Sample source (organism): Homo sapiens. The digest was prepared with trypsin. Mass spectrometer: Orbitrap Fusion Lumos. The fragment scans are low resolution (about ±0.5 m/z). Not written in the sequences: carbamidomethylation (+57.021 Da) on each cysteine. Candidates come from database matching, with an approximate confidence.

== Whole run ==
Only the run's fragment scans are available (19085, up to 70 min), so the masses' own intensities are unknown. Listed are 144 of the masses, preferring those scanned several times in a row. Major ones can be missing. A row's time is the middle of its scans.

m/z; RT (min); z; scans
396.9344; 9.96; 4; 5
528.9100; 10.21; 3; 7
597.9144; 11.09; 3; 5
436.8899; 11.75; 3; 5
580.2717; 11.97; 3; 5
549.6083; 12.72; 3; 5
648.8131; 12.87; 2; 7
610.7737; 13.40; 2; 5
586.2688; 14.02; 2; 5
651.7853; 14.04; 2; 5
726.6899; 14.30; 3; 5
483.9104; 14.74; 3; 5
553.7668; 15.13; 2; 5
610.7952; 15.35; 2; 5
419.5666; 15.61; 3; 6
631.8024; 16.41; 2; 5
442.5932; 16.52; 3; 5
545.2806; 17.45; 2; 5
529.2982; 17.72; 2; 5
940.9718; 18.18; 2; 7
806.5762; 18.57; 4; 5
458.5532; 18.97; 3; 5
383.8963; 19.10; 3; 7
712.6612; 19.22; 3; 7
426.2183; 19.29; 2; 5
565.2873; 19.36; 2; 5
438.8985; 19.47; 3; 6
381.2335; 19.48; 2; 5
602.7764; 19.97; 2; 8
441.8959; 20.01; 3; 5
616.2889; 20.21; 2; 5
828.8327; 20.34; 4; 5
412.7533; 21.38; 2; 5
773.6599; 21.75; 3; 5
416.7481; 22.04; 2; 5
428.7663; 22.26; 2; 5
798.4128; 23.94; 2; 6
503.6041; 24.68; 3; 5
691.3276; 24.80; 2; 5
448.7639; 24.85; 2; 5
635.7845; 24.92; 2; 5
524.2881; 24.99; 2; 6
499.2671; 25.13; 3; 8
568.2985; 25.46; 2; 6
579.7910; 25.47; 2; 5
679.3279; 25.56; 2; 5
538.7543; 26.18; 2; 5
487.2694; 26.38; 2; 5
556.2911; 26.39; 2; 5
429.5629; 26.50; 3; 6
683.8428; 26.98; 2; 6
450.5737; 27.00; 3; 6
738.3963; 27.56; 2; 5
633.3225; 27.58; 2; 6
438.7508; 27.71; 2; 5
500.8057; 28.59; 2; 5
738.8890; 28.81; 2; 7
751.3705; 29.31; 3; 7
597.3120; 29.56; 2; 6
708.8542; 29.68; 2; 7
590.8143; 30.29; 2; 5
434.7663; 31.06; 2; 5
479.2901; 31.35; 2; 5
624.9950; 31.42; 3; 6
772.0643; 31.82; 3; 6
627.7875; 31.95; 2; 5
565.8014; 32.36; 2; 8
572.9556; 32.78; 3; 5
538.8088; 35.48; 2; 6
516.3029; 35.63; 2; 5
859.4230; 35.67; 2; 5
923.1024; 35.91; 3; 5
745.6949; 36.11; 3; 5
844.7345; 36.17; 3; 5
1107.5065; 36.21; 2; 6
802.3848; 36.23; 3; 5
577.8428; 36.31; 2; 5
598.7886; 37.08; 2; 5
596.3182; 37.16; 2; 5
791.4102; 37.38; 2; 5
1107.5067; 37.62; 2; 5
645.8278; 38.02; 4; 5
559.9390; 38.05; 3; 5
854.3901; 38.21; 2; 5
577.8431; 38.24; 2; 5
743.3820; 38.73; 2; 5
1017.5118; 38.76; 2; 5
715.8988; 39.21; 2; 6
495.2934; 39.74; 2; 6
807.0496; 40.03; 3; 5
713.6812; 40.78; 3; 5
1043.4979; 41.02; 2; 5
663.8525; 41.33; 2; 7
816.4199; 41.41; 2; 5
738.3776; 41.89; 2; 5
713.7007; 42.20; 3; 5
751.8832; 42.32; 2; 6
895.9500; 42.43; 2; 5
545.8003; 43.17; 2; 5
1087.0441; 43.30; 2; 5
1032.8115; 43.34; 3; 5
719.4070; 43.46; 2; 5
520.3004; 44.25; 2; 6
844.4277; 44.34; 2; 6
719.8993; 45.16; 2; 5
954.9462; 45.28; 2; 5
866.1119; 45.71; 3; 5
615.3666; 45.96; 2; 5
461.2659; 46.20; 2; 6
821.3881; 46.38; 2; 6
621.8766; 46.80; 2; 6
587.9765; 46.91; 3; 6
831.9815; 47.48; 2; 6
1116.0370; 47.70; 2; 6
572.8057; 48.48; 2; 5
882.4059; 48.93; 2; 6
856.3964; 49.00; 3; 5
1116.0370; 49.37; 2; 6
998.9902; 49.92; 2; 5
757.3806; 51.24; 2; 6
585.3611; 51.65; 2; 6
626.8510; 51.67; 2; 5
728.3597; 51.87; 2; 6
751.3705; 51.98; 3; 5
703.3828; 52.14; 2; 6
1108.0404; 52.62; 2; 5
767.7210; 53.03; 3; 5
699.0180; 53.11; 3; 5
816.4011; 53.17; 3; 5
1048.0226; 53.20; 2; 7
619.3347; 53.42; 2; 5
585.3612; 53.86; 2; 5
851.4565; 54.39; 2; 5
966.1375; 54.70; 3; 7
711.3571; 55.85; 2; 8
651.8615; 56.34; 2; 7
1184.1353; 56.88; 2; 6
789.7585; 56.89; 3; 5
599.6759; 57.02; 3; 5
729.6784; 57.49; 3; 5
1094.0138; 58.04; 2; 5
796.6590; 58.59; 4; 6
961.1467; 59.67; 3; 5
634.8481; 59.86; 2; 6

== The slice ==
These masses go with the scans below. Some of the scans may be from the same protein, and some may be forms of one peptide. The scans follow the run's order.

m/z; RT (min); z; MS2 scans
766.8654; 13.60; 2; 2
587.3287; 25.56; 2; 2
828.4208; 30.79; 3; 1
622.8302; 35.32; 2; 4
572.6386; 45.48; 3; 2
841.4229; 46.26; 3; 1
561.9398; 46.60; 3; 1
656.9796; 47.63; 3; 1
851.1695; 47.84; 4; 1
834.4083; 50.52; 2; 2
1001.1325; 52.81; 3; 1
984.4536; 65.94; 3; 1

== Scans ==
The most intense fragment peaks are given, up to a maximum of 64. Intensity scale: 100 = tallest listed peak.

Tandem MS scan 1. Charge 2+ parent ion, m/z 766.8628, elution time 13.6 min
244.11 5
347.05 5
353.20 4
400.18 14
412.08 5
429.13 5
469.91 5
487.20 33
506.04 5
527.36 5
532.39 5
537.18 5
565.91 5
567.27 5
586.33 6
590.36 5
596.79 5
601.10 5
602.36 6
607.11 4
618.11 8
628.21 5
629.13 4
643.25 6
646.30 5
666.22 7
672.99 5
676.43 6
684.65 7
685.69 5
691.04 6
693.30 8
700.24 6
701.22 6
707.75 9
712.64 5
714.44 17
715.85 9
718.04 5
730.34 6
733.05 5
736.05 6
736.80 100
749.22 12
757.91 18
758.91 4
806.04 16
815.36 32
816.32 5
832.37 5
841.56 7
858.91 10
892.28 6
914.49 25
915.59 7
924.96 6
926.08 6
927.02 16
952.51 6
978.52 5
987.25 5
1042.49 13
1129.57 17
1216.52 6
Fragment assignments: y3 = 400.18, y4 = 487.20, y5 = 586.33, y6 = 714.44, y7 = 815.36, y8 = 914.49, y9 = 1042.49, y10 = 1129.57, y11 = 1216.52, b7-H2O = 601.10, b8-H2O = 700.24, b8-NH3 = 701.22, precursor-H2O²⁺ = 757.91, y7 iso1 = 816.32, y8 iso1 = 915.59
Hits:
1. GSGDSSQVTQVSPQR, 90%
2. DQENDVGDKQSAVK, 5%
From: Integrin beta-3 (ITGB3, P05106)

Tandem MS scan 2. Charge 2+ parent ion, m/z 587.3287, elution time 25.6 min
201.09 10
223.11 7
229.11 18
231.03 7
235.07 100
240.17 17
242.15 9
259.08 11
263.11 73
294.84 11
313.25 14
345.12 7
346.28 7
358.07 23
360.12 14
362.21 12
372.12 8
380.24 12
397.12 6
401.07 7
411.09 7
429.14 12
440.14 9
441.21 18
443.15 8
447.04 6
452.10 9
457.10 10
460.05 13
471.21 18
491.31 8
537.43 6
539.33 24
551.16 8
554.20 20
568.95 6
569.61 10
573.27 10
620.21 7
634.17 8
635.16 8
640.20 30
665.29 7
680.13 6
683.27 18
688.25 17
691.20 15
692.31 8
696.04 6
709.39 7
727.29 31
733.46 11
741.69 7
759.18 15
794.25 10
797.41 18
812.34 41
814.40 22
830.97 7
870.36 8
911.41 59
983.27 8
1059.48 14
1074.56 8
Fragment assignments: y3 = 362.21, y4 = 491.31, y5 = 620.21, y6 = 733.46, b2 = 242.15, b3 = 313.25, b4 = 441.21, b5 = 554.20, b6 = 683.27, b7 = 812.34, y3-NH3 = 345.12, b6-H2O = 665.29, b7-H2O = 794.25
Hits:
1. LQAQLEESKK, 99%
From: Progesterone-induced-blocking factor 1 (PIBF1, Q8WXW3)

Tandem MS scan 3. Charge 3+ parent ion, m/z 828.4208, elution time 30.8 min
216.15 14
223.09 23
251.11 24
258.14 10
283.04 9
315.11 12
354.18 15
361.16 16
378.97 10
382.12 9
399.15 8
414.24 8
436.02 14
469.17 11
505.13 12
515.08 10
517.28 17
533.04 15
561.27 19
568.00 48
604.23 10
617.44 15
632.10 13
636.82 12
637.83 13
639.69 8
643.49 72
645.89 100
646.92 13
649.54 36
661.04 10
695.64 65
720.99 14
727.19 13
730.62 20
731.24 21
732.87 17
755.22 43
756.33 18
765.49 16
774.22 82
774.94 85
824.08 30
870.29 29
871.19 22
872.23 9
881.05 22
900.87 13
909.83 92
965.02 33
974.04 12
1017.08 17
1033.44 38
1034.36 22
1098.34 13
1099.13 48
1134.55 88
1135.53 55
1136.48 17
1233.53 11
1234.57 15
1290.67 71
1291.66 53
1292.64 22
Fragment assignments: y8 = 870.29, b6 = 727.19, b13²⁺ = 730.62, b2-NH3 = 283.04, b11 or y12-NH3 = 1233.53
Hits:
1. (+42.01)-RTEAQVPALQPPEPGLEGAMGHR, 45%
From: Transmembrane protein PVRIG (PVRIG, Q6DKI7), if the peptide is right

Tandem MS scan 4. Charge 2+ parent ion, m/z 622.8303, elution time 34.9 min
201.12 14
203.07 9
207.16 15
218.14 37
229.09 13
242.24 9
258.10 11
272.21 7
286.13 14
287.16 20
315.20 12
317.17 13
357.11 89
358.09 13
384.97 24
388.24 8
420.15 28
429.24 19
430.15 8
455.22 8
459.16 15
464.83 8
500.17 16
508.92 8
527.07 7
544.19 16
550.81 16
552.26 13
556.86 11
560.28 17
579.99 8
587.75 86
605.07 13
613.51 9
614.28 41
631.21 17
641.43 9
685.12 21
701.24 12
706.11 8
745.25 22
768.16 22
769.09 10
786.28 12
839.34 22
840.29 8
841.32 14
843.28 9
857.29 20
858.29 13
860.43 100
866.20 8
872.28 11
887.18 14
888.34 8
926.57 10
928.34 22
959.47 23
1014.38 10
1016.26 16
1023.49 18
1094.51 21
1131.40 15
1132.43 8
Fragment assignments: none
Hits: unassigned

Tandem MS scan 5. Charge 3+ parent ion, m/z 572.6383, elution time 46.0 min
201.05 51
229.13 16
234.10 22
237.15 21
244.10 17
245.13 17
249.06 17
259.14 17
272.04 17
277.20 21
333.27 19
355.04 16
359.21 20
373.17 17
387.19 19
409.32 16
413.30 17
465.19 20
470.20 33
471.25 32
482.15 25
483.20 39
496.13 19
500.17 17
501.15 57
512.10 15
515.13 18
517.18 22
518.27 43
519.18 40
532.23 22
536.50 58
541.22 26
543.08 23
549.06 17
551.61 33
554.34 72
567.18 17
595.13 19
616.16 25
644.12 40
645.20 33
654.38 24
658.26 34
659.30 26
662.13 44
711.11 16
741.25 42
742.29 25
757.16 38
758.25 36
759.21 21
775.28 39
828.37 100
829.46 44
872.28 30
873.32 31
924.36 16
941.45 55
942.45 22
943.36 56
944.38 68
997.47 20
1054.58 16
Fragment assignments: y2 = 234.10, y3 = 333.27, y4 = 470.20, y5 = 541.22, y6 = 654.38, y7 = 741.25, y8 = 828.37, y9 = 941.45, y10 = 1054.58, b5 = 549.06, b6 = 662.13, b7 = 775.28, a2 = 249.06, y7 iso1 = 742.29, y8 iso1 = 829.46, y9 iso1 = 942.45
Hits:
1. M(+15.99)ENASLLLSSLAHVSK, 99%
From: Podocin (NPHS2, Q9NP85)

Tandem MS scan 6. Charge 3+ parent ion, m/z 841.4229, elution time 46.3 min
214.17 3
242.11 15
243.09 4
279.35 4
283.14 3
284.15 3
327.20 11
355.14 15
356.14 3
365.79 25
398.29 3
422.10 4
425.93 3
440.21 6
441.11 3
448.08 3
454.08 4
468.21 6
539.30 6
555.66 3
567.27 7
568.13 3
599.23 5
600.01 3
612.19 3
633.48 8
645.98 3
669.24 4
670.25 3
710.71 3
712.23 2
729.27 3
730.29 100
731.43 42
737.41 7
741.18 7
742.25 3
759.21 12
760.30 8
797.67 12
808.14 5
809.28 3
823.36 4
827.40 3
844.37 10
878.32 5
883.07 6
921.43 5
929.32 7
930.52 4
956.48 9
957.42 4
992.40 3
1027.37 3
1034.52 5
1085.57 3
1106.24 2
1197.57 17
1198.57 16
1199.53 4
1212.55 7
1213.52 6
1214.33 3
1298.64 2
Fragment assignments: y4 = 567.27, y6 = 737.41, y14²⁺ = 878.32, b2 = 214.17, b3 = 327.20, b5-H2O = 539.30, y4 iso1 = 568.13
Hits:
1. NVITEPIYPEVVHM(+15.99)FAVNMFR, 90%
From: Serine/threonine-protein phosphatase 2A 56 kDa regulatory subunit gamma isoform (PPP2R5C, Q13362)

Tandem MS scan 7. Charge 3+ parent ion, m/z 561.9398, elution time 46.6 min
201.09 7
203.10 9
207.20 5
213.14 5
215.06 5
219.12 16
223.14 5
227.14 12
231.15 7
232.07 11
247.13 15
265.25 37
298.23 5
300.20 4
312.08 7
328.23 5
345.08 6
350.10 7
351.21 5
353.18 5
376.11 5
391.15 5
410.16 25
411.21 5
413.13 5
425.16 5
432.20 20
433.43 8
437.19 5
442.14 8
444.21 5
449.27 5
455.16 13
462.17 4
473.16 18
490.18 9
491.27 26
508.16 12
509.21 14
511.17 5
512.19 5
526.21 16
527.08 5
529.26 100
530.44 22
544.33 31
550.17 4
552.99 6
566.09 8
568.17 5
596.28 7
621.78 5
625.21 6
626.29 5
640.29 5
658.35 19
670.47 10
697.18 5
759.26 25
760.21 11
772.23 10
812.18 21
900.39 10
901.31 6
Fragment assignments: y2 = 232.07, y3 = 345.08, y4 = 432.20, y5 = 529.26, y5²⁺ = 265.25, y6 = 658.35, y7 = 759.26, y10²⁺ = 544.33, b2 = 247.13, b3 = 410.16, b4 = 596.28, b5 = 697.18, b6 = 812.18, b11²⁺ = 670.47, y2-NH3 = 215.06, y5-NH3 = 512.19, y6-H2O = 640.29, a2 = 219.12, b3 iso1 = 411.21, y5 iso1 = 530.44, y7 iso1 = 760.21
Hits:
1. M(+15.99)VYWTDITEPSIGR, 99%
From: Nidogen-1 (NID1, P14543)

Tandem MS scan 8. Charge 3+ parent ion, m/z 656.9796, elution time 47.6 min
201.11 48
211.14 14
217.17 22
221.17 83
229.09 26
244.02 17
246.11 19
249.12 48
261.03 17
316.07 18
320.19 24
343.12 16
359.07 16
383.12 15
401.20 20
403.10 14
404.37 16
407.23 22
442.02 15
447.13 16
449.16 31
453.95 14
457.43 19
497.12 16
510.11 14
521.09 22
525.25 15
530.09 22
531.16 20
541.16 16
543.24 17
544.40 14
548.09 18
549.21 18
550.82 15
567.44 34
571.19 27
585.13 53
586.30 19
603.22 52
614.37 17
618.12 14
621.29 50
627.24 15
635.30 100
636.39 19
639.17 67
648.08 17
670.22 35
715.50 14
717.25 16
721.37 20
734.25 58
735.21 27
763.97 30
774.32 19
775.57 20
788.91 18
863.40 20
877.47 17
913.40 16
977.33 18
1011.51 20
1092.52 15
Fragment assignments: y3 = 407.23, y5 = 635.30, y6 = 734.25, y7 = 863.40, y9 = 1092.52, y10²⁺ = 603.22, b2 = 249.12, b3 = 320.19, b4 = 449.16, b8 = 877.47, a2 = 221.17, a6 = 621.29, y5 iso1 = 636.39, y6 iso1 = 735.21
Hits:
1. TFAEVTDLDNEVNNM(+15.99)LK, 99%
From: Laminin subunit gamma-1 (LAMC1, P11047)

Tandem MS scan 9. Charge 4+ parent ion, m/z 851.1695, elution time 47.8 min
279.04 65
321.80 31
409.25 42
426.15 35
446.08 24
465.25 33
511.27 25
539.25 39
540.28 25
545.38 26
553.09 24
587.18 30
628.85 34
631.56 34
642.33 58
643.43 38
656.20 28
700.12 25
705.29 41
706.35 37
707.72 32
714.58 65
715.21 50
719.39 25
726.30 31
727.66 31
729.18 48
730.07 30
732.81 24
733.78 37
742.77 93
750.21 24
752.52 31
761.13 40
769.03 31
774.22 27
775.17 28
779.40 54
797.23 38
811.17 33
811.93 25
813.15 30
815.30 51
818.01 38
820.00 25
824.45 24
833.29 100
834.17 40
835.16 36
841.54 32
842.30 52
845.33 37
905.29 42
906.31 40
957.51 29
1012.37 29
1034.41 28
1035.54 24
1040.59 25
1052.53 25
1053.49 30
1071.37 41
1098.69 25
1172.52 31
Fragment assignments: y4 = 446.08, y5 = 545.38, y6 = 642.33, y7 = 729.18, y8 = 842.30, y9 = 957.51, y11 = 1071.37, y8-H2O = 824.45, b6-H2O = 587.18, b8-H2O = 775.17
Hits:
1. SSPGLYTSPGQDSLQPTAVSPPYGGDISPVSPSR, 90%
From: Synaptopodin (SYNPO, Q8N3V7)

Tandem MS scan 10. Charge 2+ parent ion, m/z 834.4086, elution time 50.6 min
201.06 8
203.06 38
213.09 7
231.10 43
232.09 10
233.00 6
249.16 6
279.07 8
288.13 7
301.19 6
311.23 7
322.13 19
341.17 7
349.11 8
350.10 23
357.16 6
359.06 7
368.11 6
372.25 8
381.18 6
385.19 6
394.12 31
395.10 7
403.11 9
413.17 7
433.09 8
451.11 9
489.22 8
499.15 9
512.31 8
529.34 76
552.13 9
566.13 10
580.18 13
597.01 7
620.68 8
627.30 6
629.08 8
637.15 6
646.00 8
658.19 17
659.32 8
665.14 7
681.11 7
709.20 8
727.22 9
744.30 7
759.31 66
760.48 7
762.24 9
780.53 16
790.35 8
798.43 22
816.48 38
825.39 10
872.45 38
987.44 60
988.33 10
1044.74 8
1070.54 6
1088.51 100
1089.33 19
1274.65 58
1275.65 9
Compared with scan 7, the neutral mass is about 15.99 Da lighter. Recurring here: that scan's y2, y5, y6 and y7. Moved by the same mass: that scan's b2 to 231.10, b3 to 394.12, b4 to 580.18, b5 to 681.11.
Fragment assignments: y2 = 232.09, y5 = 529.34, y6 = 658.19, y7 = 759.31, y8 = 872.45, y9 = 987.44, y10 = 1088.51, y11 = 1274.65, b2 = 231.10, b3 = 394.12, b4 = 580.18, b5 = 681.11, y5-NH3 = 512.31, y10-H2O = 1070.54, b2-H2O = 213.09, a2 = 203.06, a4 = 552.13, precursor-H2O²⁺ = 825.39, b3 iso1 = 395.10, y6 iso1 = 659.32, y7 iso1 = 760.48, y9 iso1 = 988.33, y10 iso1 = 1089.33, y11 iso1 = 1275.65
Hits:
1. MVYWTDITEPSIGR, 99%
From: Nidogen-1 (NID1, P14543)

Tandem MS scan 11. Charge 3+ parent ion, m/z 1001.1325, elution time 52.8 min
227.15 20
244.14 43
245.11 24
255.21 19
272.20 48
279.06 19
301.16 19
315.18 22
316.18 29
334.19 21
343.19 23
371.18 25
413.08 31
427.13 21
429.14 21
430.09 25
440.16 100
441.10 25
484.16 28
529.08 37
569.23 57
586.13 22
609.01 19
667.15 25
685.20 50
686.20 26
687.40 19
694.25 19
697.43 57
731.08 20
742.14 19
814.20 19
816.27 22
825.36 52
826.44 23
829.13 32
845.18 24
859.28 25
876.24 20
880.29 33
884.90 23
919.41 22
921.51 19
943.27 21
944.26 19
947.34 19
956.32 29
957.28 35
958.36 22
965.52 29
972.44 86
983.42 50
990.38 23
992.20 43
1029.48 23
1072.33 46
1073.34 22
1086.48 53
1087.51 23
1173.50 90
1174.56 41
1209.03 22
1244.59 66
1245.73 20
Fragment assignments: y2 = 272.20, y3 = 343.19, y4 = 440.16, y5 = 569.23, y6 = 697.43, y7 = 825.36, y8 = 972.44, y9 = 1086.48, y10 = 1173.50, y11 = 1244.59, y18²⁺ = 965.52, y22²⁺ = 1209.03, b2 = 244.14, b3 = 301.16, b4 = 430.09, b5 = 529.08, b6 = 586.13, b7 = 685.20, b8 = 814.20, b9 = 943.27, b10 = 1072.33, b7-H2O = 667.15, b4-NH3 or y7²⁺ = 413.08, y4 iso1 = 441.10, b7 iso1 = 686.20, y7 iso1 = 826.44, b10 iso1 = 1073.34, y9 iso1 = 1087.51, y10 iso1 = 1174.56, y11 iso1 = 1245.73
Hits:
1. DQGEVGVEEEPFALGAEASNFQQEPAPR, 99%
From: Synaptopodin (SYNPO, Q8N3V7)

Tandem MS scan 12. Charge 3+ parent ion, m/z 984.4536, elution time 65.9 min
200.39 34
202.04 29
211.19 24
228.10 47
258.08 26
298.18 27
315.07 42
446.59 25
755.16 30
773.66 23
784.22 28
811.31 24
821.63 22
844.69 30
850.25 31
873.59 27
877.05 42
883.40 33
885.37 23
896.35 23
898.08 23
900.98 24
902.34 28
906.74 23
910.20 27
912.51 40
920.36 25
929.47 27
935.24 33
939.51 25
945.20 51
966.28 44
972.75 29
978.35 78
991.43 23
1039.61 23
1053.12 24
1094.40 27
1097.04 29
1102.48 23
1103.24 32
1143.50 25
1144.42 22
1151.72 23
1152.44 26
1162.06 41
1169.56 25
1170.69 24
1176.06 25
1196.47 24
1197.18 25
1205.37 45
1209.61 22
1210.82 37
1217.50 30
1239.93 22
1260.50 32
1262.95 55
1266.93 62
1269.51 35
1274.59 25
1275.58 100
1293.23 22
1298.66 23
Fragment assignments: y8 = 873.59, b22²⁺ = 811.31, b24²⁺ = 966.28, b26²⁺ = 1097.04, b28²⁺ = 1197.18, y2-H2O = 228.10, b4-H2O = 211.19, a5 or b9²⁺ = 258.08
Hits:
1. GGGGGGGGGGGCSGSGSSASRGFYFNTVLSLAR, 50%
2. ADAGPLCAACRMAAGPEPPEWEPRWR, 10%
From: Phosphatidylinositol 4-kinase alpha (PI4KA, P42356), if the peptide is right

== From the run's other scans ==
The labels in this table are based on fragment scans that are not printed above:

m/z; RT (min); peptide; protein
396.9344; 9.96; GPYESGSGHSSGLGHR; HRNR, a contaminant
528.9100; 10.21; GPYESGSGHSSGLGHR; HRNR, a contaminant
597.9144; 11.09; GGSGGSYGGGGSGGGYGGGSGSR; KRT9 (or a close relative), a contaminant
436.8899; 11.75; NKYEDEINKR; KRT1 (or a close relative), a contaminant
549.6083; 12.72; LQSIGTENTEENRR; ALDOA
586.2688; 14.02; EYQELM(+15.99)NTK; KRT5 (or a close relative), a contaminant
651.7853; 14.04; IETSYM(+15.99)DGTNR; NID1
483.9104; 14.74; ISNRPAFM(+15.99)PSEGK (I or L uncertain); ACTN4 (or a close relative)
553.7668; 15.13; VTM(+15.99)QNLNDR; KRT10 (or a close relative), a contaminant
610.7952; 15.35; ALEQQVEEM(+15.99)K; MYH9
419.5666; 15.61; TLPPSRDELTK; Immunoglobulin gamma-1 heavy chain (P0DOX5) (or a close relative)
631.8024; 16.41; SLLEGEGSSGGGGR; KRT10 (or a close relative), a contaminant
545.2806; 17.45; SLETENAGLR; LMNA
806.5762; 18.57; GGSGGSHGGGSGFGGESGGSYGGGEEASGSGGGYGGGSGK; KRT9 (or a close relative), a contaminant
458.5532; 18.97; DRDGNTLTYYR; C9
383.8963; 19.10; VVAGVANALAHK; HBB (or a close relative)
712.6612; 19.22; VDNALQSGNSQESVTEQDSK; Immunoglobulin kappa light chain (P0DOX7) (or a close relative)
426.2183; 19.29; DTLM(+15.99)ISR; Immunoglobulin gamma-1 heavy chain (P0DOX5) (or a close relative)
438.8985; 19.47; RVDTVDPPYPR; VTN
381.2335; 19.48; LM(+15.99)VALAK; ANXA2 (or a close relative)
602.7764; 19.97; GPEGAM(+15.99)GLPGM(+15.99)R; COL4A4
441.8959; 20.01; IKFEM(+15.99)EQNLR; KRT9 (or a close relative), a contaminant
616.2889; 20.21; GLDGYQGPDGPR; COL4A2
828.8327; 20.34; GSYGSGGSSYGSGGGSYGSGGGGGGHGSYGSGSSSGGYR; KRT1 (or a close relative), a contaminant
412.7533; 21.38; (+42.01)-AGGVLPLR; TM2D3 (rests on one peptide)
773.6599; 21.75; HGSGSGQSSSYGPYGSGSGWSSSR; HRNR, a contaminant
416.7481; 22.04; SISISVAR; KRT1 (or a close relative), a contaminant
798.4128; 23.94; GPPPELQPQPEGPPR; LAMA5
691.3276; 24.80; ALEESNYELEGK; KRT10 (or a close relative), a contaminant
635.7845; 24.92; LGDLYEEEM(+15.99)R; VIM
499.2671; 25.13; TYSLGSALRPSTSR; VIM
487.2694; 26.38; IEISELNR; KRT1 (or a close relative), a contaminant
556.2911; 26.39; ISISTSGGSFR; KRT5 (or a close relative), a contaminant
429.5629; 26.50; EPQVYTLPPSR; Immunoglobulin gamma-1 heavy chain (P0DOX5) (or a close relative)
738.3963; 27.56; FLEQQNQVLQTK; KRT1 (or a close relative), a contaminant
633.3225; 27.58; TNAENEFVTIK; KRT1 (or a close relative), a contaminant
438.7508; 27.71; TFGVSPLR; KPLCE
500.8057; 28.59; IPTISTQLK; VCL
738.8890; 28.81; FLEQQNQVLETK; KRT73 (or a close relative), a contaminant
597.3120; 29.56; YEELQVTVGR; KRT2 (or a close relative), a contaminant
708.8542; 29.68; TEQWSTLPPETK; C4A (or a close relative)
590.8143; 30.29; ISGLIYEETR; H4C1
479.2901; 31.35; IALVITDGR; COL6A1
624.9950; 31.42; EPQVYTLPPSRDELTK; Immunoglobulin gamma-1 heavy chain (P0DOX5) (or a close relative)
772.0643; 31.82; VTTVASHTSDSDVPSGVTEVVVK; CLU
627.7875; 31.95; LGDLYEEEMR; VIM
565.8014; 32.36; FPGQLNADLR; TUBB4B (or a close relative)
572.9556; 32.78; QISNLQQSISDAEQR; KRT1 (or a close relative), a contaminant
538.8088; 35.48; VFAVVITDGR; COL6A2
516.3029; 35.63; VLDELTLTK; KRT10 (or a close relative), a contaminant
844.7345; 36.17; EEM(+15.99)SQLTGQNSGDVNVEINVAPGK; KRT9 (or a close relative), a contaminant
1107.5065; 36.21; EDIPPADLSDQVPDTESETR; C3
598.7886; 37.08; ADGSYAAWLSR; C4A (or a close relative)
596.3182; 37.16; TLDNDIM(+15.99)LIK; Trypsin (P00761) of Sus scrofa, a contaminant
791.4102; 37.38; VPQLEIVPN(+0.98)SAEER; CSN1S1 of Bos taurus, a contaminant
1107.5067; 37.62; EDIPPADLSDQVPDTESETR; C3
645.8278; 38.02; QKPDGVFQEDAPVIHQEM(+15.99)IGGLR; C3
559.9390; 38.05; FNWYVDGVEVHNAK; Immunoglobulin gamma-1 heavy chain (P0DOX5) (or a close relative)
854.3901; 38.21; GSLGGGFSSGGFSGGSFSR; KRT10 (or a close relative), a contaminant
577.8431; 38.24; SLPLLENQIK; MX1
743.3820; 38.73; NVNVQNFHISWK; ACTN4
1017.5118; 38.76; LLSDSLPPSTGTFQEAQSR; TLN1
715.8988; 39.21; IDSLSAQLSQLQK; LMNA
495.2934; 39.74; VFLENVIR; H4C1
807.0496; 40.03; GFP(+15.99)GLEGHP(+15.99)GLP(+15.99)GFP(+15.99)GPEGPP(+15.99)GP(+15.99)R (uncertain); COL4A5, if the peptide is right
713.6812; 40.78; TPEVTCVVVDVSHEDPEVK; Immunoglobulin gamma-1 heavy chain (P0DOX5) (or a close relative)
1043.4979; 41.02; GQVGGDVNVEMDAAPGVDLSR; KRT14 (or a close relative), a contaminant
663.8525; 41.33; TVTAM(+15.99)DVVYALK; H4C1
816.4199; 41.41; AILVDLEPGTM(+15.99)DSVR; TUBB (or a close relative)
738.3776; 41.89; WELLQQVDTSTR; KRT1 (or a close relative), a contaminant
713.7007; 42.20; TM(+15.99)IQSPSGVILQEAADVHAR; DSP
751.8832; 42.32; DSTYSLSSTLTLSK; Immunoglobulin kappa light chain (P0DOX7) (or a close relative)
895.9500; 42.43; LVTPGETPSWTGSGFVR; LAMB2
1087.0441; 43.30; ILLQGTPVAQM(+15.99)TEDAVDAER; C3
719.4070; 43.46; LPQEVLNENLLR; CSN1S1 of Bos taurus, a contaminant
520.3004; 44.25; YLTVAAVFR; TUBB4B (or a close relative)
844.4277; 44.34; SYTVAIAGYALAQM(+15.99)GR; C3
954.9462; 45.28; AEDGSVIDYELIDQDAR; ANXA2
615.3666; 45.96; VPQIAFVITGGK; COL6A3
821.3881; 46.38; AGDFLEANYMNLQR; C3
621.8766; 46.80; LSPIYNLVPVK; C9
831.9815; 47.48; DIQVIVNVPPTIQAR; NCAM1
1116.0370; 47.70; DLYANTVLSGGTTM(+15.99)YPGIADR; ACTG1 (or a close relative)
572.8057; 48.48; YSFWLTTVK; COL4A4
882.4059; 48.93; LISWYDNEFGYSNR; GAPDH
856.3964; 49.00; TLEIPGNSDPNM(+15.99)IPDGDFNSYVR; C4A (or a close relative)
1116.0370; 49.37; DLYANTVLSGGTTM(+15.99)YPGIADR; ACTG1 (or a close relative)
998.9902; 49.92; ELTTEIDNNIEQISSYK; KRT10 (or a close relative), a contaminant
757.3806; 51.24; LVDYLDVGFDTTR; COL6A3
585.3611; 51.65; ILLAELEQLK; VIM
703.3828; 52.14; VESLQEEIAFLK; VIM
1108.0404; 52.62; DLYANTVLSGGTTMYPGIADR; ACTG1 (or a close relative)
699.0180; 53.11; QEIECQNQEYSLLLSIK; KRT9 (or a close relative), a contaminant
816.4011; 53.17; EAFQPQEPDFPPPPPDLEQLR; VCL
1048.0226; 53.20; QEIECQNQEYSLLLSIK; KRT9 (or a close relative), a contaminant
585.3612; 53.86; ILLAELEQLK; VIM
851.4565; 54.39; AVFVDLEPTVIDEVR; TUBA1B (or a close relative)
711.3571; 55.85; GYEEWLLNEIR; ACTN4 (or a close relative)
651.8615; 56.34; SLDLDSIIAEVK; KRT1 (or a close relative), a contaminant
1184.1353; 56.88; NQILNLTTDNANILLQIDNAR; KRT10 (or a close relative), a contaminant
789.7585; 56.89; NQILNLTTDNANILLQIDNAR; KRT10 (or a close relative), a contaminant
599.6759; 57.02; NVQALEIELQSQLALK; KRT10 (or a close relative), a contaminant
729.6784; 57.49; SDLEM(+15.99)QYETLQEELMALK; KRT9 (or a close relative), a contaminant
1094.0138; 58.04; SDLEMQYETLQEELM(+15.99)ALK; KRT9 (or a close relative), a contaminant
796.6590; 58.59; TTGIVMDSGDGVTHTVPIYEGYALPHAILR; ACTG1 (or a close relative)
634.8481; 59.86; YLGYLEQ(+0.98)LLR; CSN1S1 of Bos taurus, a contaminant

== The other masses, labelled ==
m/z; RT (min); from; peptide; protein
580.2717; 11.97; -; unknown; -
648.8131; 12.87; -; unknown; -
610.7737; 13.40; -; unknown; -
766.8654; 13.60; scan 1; GSGDSSQVTQVSPQR; ITGB3
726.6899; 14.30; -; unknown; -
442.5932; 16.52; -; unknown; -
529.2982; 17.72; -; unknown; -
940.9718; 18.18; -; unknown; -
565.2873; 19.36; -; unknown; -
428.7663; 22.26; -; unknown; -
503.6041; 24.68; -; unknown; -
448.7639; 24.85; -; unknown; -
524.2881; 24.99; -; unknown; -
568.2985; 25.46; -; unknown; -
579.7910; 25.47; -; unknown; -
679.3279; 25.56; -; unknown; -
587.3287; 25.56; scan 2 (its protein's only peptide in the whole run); LQAQLEESKK; PIBF1 (rests on one peptide)
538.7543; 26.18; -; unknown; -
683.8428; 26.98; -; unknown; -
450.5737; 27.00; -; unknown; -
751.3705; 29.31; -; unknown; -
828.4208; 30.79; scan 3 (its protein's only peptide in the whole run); (+42.01)-RTEAQVPALQPPEPGLEGAMGHR (only a guess); PVRIG, if the peptide is right (rests on one peptide)
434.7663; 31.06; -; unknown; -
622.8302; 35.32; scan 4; unknown; -
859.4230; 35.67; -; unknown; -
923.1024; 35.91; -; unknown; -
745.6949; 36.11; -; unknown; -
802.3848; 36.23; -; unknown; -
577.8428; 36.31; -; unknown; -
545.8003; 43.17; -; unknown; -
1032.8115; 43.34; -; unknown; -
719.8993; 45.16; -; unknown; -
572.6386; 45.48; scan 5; M(+15.99)ENASLLLSSLAHVSK; NPHS2
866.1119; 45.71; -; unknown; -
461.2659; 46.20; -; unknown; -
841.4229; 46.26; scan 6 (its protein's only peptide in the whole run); NVITEPIYPEVVHM(+15.99)FAVNMFR; PPP2R5C (rests on one peptide)
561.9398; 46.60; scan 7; M(+15.99)VYWTDITEPSIGR; NID1
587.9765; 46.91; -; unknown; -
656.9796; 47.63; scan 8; TFAEVTDLDNEVNNM(+15.99)LK; LAMC1
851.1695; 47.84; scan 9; SSPGLYTSPGQDSLQPTAVSPPYGGDISPVSPSR; SYNPO
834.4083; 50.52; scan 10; MVYWTDITEPSIGR; NID1
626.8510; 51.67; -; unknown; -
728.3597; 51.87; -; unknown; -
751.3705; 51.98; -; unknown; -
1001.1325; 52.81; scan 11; DQGEVGVEEEPFALGAEASNFQQEPAPR; SYNPO
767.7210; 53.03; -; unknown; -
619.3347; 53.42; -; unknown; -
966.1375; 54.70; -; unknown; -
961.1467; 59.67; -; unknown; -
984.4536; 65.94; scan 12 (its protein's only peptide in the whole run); GGGGGGGGGGGCSGSGSSASRGFYFNTVLSLAR (uncertain); PI4KA, if the peptide is right (rests on one peptide)

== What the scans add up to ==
- Scans 9 and 11: 2 peptides of Synaptopodin (SYNPO, Q8N3V7). These scans cover residues 654-681 and 863-896 of its 929 residues.